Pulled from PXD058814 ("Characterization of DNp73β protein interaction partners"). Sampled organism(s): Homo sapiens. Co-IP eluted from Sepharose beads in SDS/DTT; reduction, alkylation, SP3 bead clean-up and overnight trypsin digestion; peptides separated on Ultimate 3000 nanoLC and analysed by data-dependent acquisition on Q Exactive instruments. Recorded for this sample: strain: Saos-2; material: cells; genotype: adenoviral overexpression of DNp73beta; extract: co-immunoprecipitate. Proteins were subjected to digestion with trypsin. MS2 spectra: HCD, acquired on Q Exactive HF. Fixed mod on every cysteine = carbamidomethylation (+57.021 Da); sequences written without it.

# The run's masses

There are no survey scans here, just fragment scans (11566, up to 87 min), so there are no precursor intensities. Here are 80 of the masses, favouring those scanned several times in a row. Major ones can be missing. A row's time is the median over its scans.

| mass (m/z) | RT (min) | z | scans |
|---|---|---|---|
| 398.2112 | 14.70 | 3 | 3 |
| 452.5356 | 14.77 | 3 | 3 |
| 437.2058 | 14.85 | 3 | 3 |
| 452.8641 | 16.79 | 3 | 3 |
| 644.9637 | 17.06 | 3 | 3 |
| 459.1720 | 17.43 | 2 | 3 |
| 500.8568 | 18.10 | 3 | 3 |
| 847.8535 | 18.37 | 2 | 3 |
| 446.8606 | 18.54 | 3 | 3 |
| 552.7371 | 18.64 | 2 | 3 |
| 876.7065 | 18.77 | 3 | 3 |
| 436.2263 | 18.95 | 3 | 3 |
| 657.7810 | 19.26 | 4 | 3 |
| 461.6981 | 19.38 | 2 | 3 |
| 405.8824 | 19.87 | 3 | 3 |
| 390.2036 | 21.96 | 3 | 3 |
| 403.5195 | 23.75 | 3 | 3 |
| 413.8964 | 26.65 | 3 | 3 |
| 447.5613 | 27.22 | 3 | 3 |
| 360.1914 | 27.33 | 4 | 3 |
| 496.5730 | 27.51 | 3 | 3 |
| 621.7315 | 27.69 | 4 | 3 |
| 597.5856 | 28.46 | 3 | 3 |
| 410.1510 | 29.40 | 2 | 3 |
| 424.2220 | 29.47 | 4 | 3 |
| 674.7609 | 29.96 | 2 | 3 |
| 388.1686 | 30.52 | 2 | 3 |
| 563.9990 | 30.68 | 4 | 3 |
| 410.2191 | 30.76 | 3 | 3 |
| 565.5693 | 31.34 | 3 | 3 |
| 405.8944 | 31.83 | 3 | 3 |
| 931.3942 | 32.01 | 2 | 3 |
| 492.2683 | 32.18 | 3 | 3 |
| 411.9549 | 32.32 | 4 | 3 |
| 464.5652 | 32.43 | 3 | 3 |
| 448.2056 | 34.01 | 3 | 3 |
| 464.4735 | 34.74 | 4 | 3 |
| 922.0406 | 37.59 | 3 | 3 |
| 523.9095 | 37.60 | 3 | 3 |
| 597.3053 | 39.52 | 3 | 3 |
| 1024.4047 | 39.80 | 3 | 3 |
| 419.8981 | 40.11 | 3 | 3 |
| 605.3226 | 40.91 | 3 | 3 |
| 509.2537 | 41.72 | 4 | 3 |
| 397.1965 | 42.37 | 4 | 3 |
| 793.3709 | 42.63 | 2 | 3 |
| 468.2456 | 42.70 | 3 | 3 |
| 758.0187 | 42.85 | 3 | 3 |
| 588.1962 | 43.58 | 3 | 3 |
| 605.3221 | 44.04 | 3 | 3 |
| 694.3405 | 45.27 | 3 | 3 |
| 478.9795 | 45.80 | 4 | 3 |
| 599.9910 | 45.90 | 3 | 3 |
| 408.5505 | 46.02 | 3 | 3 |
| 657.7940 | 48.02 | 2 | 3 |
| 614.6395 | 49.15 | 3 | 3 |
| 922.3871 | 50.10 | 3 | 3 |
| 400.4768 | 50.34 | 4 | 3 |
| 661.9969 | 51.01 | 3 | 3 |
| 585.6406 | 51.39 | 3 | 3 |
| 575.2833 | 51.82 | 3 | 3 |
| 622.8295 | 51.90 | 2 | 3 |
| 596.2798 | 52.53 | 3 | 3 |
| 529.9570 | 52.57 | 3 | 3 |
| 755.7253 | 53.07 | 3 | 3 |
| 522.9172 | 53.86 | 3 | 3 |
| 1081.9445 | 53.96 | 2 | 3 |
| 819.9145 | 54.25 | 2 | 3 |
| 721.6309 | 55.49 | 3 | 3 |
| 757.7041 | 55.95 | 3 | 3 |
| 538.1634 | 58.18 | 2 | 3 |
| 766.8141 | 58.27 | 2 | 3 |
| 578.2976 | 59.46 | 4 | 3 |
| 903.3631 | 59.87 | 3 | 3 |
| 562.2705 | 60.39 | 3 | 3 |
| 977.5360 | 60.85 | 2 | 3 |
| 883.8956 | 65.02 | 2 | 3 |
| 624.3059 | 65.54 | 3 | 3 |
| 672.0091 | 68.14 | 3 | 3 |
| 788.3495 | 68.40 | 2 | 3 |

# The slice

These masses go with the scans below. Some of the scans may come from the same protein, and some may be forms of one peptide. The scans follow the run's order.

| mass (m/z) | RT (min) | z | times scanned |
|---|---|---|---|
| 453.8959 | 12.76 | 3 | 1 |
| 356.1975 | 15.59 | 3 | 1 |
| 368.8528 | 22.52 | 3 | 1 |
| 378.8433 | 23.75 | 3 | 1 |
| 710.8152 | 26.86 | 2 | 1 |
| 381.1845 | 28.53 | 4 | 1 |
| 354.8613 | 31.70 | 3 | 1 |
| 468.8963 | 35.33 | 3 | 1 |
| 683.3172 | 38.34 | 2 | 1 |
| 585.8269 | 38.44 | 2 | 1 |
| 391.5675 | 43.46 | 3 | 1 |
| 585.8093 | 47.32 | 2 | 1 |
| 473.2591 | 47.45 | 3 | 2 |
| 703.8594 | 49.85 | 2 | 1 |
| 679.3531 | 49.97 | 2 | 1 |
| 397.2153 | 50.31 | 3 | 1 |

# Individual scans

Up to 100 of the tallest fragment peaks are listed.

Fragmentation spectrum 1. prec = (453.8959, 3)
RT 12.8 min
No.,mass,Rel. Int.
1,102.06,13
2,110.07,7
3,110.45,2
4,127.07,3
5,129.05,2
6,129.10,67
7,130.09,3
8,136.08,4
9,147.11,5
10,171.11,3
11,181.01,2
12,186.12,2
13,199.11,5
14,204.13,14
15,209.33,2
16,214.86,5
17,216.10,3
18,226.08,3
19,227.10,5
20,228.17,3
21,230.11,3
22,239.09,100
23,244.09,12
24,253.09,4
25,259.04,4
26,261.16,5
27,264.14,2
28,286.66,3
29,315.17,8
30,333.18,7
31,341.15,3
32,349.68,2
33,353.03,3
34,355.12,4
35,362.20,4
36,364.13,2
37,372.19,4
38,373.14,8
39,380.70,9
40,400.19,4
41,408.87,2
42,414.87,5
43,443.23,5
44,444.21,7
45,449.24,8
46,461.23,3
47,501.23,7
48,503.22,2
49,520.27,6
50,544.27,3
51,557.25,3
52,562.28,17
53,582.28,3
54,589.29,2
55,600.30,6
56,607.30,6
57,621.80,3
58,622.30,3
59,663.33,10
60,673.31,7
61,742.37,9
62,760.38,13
Leading candidate: VKNEEPTTQEGK
Estimated confidence: almost certain
Peaks accounted for: 102.06 = imm E, 129.10 = y1-H2O+, 130.09 = y1-NH3+, 147.11 = y1+, 186.12 = y2-H2O+, 204.13 = y2+, 228.17 = b2+, 315.17 = y3-H2O+, 333.18 = y3+, 355.12 = internal NEE-H2O, 372.19 = internal KNE, 373.14 = internal NEE, 380.70 = y7++, 443.23 = y4-H2O+, 444.21 = y4-NH3+, 461.23 = y4+, 501.23 = y9-NH3++, 544.27 = y5-H2O+, 557.25 = internal PTTQE, 562.28 = y5+, 582.28 = b5-H2O+, 600.30 = b5+, 621.80 = y11-H2O++, 622.30 = y11-NH3++, 663.33 = y6+, 742.37 = y7-H2O+, 760.38 = y7+

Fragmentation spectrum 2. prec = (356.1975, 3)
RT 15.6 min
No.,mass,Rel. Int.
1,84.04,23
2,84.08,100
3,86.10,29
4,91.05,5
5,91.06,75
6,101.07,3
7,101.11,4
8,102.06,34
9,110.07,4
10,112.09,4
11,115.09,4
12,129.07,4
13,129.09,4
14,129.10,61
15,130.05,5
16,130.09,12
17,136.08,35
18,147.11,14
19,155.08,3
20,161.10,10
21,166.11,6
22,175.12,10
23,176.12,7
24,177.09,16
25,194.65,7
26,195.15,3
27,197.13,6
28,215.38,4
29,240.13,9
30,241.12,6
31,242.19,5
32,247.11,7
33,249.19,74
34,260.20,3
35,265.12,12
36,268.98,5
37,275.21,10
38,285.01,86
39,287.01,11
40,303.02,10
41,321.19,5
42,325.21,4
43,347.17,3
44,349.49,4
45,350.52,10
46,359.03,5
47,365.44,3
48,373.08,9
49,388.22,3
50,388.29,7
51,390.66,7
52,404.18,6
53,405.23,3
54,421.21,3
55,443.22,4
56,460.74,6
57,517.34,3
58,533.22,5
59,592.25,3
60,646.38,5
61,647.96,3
Leading candidate: KEYEELKK
Estimated confidence: almost certain
Peaks accounted for: 84.04 = imm E-H2O, 84.08 = imm K-NH3, 86.10 = imm L/I, 101.11 = a1+, 102.06 = imm E, 129.10 = y1-H2O+, 130.09 = y1-NH3+, 136.08 = imm Y, 147.11 = y1+, 194.65 = y3++, 240.13 = b2-H2O+, 241.12 = b2-NH3+, 275.21 = y2+, 350.52 = precursor-NH3+++, 388.29 = y3+, 404.18 = b3-NH3+, 405.23 = y6++, 421.21 = b3+, 460.74 = b7++, 517.34 = y4+, 533.22 = b4-NH3+, 646.38 = y5+

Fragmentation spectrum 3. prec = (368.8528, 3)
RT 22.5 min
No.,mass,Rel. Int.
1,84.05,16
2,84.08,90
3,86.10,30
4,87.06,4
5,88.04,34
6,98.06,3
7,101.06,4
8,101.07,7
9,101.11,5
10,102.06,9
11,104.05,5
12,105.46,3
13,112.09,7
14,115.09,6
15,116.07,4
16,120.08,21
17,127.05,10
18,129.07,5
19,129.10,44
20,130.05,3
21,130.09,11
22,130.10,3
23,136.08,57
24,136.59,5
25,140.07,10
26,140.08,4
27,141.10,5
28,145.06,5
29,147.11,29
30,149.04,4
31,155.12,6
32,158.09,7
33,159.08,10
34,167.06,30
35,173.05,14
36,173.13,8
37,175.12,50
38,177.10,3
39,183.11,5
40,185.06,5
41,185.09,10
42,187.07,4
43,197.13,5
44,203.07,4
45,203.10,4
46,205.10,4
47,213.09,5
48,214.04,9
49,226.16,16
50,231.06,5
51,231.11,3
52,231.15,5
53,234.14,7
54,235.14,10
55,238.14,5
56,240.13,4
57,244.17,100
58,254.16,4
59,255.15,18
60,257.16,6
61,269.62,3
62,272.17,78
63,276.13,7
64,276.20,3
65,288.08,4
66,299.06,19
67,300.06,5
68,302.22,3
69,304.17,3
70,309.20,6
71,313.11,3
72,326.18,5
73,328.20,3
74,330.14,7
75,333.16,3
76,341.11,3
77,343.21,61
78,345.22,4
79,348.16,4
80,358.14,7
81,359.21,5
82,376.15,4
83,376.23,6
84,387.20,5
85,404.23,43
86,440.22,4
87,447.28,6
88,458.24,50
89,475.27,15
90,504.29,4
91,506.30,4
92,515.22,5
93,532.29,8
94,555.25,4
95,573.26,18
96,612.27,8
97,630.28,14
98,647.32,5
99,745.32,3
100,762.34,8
Leading candidate: AGNATYPSAPR
Estimated confidence: more likely than not
Peaks accounted for: 87.06 = imm N, 101.07 = a2+, 112.09 = imm R-NH3, 129.07 = b2+, 136.08 = imm Y, 136.59 = y2++, 158.09 = y1-NH3+, 175.12 = y1+, 254.16 = y2-H2O+, 255.15 = y2-NH3+, 272.17 = y2+, 326.18 = y3-NH3+, 343.21 = y3+, 387.20 = y7-H2O++, 745.32 = b8-NH3+, 762.34 = b8+

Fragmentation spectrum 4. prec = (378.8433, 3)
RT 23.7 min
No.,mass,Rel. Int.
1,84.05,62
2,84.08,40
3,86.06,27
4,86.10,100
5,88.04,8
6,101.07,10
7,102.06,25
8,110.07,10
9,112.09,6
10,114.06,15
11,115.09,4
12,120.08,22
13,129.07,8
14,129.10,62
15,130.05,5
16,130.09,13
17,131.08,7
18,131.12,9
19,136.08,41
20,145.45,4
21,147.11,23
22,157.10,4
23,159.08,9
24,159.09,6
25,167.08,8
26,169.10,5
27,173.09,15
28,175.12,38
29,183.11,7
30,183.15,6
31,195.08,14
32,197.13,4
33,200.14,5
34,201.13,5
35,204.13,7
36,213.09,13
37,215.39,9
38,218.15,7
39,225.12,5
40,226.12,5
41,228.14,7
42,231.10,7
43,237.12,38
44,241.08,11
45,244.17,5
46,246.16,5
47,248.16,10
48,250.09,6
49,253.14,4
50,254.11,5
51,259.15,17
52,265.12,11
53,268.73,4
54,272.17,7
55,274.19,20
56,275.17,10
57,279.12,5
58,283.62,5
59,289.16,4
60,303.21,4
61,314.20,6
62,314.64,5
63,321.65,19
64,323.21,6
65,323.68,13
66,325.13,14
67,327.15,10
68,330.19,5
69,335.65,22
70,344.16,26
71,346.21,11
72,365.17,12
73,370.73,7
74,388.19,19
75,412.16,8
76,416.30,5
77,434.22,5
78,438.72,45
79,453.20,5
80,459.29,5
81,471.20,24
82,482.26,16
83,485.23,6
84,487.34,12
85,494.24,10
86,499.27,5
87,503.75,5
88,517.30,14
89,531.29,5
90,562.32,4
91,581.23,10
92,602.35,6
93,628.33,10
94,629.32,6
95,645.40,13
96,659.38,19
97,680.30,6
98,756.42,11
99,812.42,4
Leading candidate: EETEEWRR
Estimated confidence: almost certain
Peaks accounted for: 84.05 = imm E-H2O, 102.06 = a1+, 112.09 = imm R-NH3, 159.09 = imm W, 175.12 = y1+, 231.10 = a2+, 241.08 = b2-H2O+, 259.15 = y3++, 323.68 = y4++, 388.19 = y5++, 438.72 = y6++, 494.24 = y7-H2O++, 517.30 = y3+, 628.33 = y4-H2O+, 629.32 = y4-NH3+

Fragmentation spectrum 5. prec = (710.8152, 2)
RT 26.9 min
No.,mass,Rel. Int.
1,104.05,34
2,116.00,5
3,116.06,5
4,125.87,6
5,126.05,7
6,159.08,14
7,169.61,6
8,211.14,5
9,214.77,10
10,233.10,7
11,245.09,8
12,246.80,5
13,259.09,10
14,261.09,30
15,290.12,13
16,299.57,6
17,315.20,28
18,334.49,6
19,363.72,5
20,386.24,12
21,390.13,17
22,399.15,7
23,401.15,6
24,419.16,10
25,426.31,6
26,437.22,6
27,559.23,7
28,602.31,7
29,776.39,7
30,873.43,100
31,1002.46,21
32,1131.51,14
Leading candidate: SAMEEPSSSEAPAK
Estimated confidence: almost certain
Peaks accounted for: 104.05 = imm M, 159.08 = b2+, 233.10 = internal ME-CO, 259.09 = internal EE, 261.09 = internal ME, 290.12 = b3+, 315.20 = y3+, 386.24 = y4+, 390.13 = internal MEE, 401.15 = b4-H2O+, 419.16 = b4+, 437.22 = y9++, 559.23 = internal PSSSEA, 602.31 = y6+, 776.39 = y8+, 873.43 = y9+, 1002.46 = y10+, 1131.51 = y11+

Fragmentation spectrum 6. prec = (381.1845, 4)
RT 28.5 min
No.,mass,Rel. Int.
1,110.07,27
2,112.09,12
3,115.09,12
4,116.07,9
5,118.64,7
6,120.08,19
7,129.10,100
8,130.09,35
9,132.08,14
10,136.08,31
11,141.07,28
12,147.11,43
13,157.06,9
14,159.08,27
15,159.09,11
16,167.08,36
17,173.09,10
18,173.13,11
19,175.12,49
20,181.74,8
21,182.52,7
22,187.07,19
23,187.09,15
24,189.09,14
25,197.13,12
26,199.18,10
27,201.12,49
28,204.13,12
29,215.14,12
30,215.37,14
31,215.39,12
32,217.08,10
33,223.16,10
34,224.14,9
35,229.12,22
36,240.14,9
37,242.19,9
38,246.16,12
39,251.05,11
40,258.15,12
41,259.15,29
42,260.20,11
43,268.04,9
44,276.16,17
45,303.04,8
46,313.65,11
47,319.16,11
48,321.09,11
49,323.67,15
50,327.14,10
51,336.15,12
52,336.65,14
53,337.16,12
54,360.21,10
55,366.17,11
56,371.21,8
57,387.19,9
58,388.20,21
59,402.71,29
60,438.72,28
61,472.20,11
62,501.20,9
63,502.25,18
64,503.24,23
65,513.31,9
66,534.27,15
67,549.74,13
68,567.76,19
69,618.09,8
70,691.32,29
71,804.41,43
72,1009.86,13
Against scan 4, this peptide measures about 387.20 Da heavier. The peaks in common include scan 4's y1+, y3++, y4++ and y6++.
Leading candidate: QMKEETEEWRR
Estimated confidence: almost certain
Peaks accounted for: 112.09 = imm R-NH3, 159.09 = imm W, 175.12 = y1+, 259.15 = y3++, 323.67 = y4++, 360.21 = a3+, 388.20 = b3+, 438.72 = y6++, 503.24 = y7++, 567.76 = y8++

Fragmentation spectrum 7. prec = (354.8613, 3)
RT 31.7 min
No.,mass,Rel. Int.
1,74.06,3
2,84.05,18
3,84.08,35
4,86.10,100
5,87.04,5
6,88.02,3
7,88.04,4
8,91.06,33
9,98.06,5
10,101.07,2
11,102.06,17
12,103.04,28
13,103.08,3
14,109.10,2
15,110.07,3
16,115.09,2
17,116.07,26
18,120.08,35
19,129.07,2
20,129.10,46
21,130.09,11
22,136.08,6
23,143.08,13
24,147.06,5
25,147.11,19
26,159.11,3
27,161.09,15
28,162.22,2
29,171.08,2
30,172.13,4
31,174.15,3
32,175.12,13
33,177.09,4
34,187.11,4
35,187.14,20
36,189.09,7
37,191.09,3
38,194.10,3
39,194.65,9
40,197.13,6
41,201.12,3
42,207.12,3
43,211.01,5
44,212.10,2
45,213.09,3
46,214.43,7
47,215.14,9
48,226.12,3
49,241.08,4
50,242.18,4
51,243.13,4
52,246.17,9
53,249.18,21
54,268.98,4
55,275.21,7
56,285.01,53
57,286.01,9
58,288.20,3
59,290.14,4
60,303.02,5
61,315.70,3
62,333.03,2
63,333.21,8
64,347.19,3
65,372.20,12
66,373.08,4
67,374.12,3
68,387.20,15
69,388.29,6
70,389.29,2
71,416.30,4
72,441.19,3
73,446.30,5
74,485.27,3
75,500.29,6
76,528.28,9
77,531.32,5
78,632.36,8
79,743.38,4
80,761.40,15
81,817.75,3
Leading candidate: STIEEDLKK
Estimated confidence: almost certain
Peaks accounted for: 74.06 = y1++, 84.05 = imm E-H2O, 84.08 = imm K-NH3, 86.10 = imm L/I, 88.04 = imm D, 102.06 = imm E, 129.10 = y1-H2O+, 130.09 = y1-NH3+, 147.11 = y1+, 161.09 = a2+, 171.08 = b2-H2O+, 189.09 = b2+, 194.65 = y3++, 275.21 = y2+, 372.20 = y6-H2O++, 388.29 = y3+, 632.36 = y5+, 743.38 = y6-H2O+, 761.40 = y6+

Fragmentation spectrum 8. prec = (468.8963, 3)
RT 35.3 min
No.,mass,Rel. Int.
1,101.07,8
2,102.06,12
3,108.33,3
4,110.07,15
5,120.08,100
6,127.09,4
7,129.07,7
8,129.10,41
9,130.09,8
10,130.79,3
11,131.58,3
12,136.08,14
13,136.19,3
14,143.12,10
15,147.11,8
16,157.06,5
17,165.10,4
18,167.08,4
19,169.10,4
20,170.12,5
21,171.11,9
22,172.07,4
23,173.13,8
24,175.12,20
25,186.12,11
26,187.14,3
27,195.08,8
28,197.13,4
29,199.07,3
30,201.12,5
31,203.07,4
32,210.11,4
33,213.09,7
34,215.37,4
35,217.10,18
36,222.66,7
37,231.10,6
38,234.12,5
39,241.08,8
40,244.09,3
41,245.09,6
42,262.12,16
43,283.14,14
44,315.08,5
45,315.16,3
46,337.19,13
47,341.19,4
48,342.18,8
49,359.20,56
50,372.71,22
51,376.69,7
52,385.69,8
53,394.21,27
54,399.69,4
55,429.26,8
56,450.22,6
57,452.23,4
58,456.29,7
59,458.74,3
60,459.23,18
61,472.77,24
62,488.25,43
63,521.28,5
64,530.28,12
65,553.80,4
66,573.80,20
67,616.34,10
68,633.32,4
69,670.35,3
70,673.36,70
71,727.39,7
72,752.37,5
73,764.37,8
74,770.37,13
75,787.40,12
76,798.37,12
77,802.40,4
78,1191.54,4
Leading candidate: EESDSLGQDLRR
Estimated confidence: almost certain
Peaks accounted for: 101.07 = imm Q, 102.06 = a1+, 175.12 = y1+, 222.66 = y3++, 231.10 = a2+, 241.08 = b2-H2O+, 372.71 = y6++, 429.26 = y7++, 472.77 = y8++, 521.28 = y9-H2O++, 530.28 = y9++, 573.80 = y10++, 727.39 = y6-NH3+

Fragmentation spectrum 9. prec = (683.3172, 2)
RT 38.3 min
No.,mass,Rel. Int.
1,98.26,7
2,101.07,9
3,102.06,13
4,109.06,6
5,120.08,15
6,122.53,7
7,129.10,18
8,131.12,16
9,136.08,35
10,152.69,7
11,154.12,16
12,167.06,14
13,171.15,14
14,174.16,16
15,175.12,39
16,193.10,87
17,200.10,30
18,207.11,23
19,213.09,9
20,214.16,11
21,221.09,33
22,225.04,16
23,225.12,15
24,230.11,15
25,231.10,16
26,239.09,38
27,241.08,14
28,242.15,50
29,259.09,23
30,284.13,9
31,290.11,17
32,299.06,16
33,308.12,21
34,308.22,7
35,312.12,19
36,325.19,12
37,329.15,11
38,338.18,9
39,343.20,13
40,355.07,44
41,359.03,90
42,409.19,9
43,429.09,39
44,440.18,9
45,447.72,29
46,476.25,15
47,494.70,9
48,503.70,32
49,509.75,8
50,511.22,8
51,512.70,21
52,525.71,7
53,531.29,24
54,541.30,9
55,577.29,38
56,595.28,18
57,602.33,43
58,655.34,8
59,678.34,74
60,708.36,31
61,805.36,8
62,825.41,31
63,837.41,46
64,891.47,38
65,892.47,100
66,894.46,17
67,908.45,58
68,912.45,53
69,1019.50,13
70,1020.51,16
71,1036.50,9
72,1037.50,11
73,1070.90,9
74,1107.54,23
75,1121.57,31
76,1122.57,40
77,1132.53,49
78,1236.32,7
Leading candidate: EEAQAEIEQYR
Estimated confidence: almost certain
Peaks accounted for: 101.07 = imm Q, 102.06 = a1+, 136.08 = imm Y, 175.12 = y1+, 231.10 = a2+, 241.08 = b2-H2O+, 259.09 = b2+, 312.12 = b3-H2O+, 329.15 = internal EAQ, 338.18 = y2+, 440.18 = b4-H2O+, 509.75 = y8-H2O++, 511.22 = b5-H2O+, 595.28 = y4+, 708.36 = y5+, 837.41 = y6+, 908.45 = y7+, 1019.50 = y8-NH3+, 1036.50 = y8+, 1037.50 = y8+ iso1, 1107.54 = y9+

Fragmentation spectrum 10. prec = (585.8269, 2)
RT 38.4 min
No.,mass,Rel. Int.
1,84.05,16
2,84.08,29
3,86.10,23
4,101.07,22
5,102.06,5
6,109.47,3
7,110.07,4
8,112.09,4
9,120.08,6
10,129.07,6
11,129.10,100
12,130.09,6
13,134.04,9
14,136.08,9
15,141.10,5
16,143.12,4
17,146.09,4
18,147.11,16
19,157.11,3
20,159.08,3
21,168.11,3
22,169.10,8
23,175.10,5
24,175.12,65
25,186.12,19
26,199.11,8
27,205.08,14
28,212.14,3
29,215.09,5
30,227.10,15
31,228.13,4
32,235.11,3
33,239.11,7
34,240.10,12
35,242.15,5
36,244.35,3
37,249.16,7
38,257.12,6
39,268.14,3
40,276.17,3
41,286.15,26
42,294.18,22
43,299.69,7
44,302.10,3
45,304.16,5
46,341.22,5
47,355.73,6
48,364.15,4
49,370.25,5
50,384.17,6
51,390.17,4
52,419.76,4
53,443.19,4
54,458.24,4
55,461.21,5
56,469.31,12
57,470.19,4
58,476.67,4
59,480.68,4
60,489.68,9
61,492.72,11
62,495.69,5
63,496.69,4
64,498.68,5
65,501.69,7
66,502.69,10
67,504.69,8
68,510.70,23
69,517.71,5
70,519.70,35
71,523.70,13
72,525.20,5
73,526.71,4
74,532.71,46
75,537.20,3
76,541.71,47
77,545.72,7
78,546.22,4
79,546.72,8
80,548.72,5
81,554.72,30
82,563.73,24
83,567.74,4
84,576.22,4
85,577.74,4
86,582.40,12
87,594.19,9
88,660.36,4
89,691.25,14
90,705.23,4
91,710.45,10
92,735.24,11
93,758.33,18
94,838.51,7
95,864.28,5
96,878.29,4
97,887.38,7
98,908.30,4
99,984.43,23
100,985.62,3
Leading candidate: KIQVLQQQAD
Estimated confidence: more likely than not
Peaks accounted for: 84.05 = imm Q-NH3, 84.08 = imm K-NH3, 86.10 = imm L/I, 101.07 = imm Q, 134.04 = y1+, 205.08 = y2+, 355.73 = b6++, 370.25 = b3+, 419.76 = b7++, 443.19 = y4-H2O+, 461.21 = y4+, 469.31 = b4+, 582.40 = b5+, 710.45 = b6+, 838.51 = b7+

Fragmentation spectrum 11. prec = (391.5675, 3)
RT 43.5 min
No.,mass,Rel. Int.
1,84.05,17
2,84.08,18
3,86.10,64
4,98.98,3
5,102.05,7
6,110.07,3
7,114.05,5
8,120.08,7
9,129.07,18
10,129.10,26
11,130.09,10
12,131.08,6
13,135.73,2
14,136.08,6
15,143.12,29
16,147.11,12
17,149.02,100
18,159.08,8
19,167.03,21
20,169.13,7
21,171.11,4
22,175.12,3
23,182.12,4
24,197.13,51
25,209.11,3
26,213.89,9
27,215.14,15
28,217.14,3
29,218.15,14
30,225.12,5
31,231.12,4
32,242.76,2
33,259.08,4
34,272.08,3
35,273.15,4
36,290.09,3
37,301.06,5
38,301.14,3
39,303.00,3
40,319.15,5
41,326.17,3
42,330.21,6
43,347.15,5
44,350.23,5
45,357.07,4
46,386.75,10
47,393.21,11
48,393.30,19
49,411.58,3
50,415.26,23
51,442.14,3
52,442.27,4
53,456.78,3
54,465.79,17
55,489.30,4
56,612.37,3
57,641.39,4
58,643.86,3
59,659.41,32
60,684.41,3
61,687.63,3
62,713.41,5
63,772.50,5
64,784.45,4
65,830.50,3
Leading candidate: TLEIALEQKK
Estimated confidence: about even
Peaks accounted for: 84.05 = imm E-H2O, 84.08 = imm K-NH3, 86.10 = imm L/I, 102.05 = imm E, 129.10 = y1-H2O+, 130.09 = y1-NH3+, 147.11 = y1+, 197.13 = b2-H2O+, 215.14 = b2+, 326.17 = b3-H2O+, 415.26 = y7++, 641.39 = b6+

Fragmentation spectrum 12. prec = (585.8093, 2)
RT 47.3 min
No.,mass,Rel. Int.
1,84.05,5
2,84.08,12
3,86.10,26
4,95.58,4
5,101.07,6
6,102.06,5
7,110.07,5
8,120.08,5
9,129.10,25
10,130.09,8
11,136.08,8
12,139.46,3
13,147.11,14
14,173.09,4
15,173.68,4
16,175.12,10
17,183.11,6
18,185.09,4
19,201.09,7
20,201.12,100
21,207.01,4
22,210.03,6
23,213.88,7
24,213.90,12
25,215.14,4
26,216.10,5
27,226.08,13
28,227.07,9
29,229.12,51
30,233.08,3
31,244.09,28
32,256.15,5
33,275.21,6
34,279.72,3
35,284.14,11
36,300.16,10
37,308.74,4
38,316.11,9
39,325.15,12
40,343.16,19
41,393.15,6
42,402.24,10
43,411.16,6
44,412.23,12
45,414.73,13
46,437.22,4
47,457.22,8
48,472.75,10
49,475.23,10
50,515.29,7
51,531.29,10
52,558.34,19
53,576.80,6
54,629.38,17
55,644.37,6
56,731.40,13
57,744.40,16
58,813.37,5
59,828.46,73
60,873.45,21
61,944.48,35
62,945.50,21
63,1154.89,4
Leading candidate: QDVPSLEGAVR
Estimated confidence: almost certain
Peaks accounted for: 84.05 = imm E-H2O, 86.10 = imm L/I, 101.07 = a1+, 102.06 = imm E, 175.12 = y1+, 216.10 = a2+, 226.08 = b2-H2O+, 227.07 = b2-NH3+, 244.09 = b2+, 325.15 = b3-H2O+, 343.16 = b3+, 402.24 = y4+, 414.73 = y8++, 531.29 = y5+, 576.80 = precursor-H2O++, 644.37 = y6+, 731.40 = y7+, 828.46 = y8+
Another precursor seems to contribute: DLAEDAPWKK (2+, m/z 586.80): 147.11 = y1+, 229.12 = b2+, 275.21 = y2+, 300.16 = b3+, 558.34 = y4+, 629.38 = y5+, 744.40 = y6+, 873.45 = y7+, 944.48 = y8+

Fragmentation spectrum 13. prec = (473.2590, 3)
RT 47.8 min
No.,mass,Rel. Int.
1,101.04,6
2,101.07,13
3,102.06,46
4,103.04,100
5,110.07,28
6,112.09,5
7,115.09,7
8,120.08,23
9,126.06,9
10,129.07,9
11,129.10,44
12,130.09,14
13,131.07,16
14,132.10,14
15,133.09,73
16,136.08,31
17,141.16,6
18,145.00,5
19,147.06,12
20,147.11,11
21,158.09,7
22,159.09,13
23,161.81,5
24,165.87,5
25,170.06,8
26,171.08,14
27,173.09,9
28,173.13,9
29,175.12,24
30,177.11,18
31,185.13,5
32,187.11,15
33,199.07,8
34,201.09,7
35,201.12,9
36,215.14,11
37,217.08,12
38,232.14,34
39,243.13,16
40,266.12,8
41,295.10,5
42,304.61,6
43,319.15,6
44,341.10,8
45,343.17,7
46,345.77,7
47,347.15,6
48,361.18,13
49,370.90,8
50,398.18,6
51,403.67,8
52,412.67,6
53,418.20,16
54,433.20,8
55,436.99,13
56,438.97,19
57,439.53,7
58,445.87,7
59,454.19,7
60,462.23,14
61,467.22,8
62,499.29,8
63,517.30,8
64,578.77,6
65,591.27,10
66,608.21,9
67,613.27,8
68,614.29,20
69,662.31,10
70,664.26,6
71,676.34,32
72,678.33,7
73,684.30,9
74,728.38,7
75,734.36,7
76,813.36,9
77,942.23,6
Leading candidate: unassigned

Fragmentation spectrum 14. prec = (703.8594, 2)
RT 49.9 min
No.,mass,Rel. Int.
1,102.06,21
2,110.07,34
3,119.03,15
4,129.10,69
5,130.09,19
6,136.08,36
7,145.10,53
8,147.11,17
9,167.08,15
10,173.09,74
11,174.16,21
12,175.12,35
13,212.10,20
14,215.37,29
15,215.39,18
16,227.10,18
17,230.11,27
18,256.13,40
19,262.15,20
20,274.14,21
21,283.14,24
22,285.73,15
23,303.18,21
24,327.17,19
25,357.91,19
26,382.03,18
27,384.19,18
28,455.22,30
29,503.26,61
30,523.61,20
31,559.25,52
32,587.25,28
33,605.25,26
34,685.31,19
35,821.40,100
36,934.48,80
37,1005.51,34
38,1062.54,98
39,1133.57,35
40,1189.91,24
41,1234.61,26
Leading candidate: TATAGAISELTESR
Estimated confidence: almost certain
Peaks accounted for: 102.06 = imm E, 145.10 = a2+, 173.09 = b2+, 175.12 = y1+, 212.10 = internal TAG-H2O, 230.11 = internal TAG, 256.13 = b3-H2O+, 262.15 = y2+, 274.14 = b3+, 327.17 = b4-H2O+, 384.19 = b5-H2O+, 455.22 = b6-H2O+, 503.26 = y9++, 821.40 = y7+, 934.48 = y8+, 1005.51 = y9+, 1062.54 = y10+, 1133.57 = y11+, 1234.61 = y12+

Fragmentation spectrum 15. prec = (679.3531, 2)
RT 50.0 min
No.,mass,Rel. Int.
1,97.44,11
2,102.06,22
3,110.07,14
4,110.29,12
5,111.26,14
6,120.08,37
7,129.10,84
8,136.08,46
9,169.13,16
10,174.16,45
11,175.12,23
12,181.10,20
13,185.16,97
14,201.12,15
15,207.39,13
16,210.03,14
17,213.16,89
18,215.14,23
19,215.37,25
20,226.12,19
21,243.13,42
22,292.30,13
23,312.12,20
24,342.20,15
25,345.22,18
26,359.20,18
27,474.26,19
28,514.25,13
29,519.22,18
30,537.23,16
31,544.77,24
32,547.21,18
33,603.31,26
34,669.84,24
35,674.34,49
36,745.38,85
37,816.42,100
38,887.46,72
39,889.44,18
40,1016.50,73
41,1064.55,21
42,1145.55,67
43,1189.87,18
Leading candidate: VLEEAAAAEEGLR
Estimated confidence: almost certain
Peaks accounted for: 102.06 = imm E, 175.12 = y1+, 185.16 = a2+, 213.16 = b2+, 215.14 = internal LE-CO, 243.13 = internal LE, 342.20 = b3+, 345.22 = y3+, 474.26 = y4+, 603.31 = y5+, 674.34 = y6+, 745.38 = y7+, 816.42 = y8+, 887.46 = y9+, 1016.50 = y10+, 1145.55 = y11+

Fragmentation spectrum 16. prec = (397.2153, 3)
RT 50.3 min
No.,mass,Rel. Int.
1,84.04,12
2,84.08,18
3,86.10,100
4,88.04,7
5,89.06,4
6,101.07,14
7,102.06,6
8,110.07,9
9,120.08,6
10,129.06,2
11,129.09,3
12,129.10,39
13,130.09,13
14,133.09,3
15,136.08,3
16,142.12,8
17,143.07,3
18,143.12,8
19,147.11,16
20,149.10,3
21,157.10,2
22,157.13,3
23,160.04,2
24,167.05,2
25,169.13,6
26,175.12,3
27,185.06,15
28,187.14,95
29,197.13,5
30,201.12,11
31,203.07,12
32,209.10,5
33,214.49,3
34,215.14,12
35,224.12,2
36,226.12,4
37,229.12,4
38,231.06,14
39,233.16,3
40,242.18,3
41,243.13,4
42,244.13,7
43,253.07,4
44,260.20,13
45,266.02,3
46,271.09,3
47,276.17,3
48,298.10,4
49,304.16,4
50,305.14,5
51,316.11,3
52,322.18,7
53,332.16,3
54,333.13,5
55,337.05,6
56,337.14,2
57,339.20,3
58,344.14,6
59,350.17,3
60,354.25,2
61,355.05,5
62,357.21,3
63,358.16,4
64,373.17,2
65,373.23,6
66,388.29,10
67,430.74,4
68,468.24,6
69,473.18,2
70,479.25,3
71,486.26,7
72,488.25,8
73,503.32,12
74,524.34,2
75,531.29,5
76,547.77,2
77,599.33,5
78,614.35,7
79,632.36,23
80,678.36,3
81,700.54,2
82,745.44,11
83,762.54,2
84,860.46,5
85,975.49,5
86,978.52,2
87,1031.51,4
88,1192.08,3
Leading candidate: TIDDLEDKLK
Estimated confidence: almost certain
Peaks accounted for: 84.04 = imm E-H2O, 84.08 = imm K-NH3, 86.10 = imm L/I, 88.04 = imm D, 102.06 = imm E, 129.10 = y1-H2O+, 130.09 = y1-NH3+, 147.11 = y1+, 187.14 = a2+, 197.13 = b2-H2O+, 201.12 = internal ID-CO, 203.07 = internal DD-CO, 215.14 = b2+, 229.12 = internal ID, 231.06 = internal DD, 242.18 = y2-H2O+, 243.13 = internal LE, 244.13 = internal DK, 260.20 = y2+, 344.14 = internal IDD, 357.21 = internal DKL, 358.16 = internal DLE, 373.17 = internal EDK, 373.23 = y6++, 388.29 = y3+, 430.74 = y7++, 479.25 = y8-H2O++, 486.26 = internal LEDK, 488.25 = y8++, 503.32 = y4+, 614.35 = y5-H2O+, 632.36 = y5+, 745.44 = y6+, 860.46 = y7+, 975.49 = y8+

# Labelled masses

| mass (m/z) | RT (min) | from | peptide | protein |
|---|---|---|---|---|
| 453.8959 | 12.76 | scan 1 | VKNEEPTTQEGK | SPECC1 |
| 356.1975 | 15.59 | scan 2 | KEYEELKK | POFUT2 |
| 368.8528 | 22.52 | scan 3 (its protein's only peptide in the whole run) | AGNATYPSAPR (uncertain) | CIMAP1B, if the peptide is right (rests on one peptide) |
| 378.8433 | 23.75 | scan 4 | EETEEWRR | SPECC1 |
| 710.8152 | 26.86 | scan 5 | SAMEEPSSSEAPAK | PLEKHG3 |
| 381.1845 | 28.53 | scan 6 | QMKEETEEWRR | SPECC1 |
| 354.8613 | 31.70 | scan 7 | STIEEDLKK | SIPA1L1 |
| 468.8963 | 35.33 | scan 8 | EESDSLGQDLRR | DAPK3 |
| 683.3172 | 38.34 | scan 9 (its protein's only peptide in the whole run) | EEAQAEIEQYR | ATP6V1G1 (rests on one peptide) |
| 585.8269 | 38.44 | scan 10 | KIQVLQQQAD (uncertain) | TPM3 (or a close relative), if the peptide is right |
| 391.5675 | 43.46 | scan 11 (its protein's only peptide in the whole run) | TLEIALEQKK (only a guess) | ERC1, if the peptide is right (rests on one peptide) |
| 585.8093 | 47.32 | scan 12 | QDVPSLEGAVR | POFUT2 |
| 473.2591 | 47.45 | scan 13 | unknown | - |
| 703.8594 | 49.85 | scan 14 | TATAGAISELTESR | SPECC1 |
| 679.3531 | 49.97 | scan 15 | VLEEAAAAEEGLR | DAPK3 |
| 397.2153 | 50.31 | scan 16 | TIDDLEDKLK | TPM3 |

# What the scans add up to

- Scans 1, 4, 6 and 14: 4 peptides of Cytospin-B (SPECC1, Q5M775). These scans cover residues 76-89, 451-462 and 713-723 of its 1068 residues.
- Scans 2 and 12: 2 peptides of GDP-fucose protein O-fucosyltransferase 2 (POFUT2, Q9Y2G5). These scans cover residues 304-314 and 337-344 of its 429 residues.
- Scans 8 and 15: 2 peptides of Death-associated protein kinase 3 (DAPK3, O43293). These scans cover residues 328-340 and 369-380 of its 454 residues.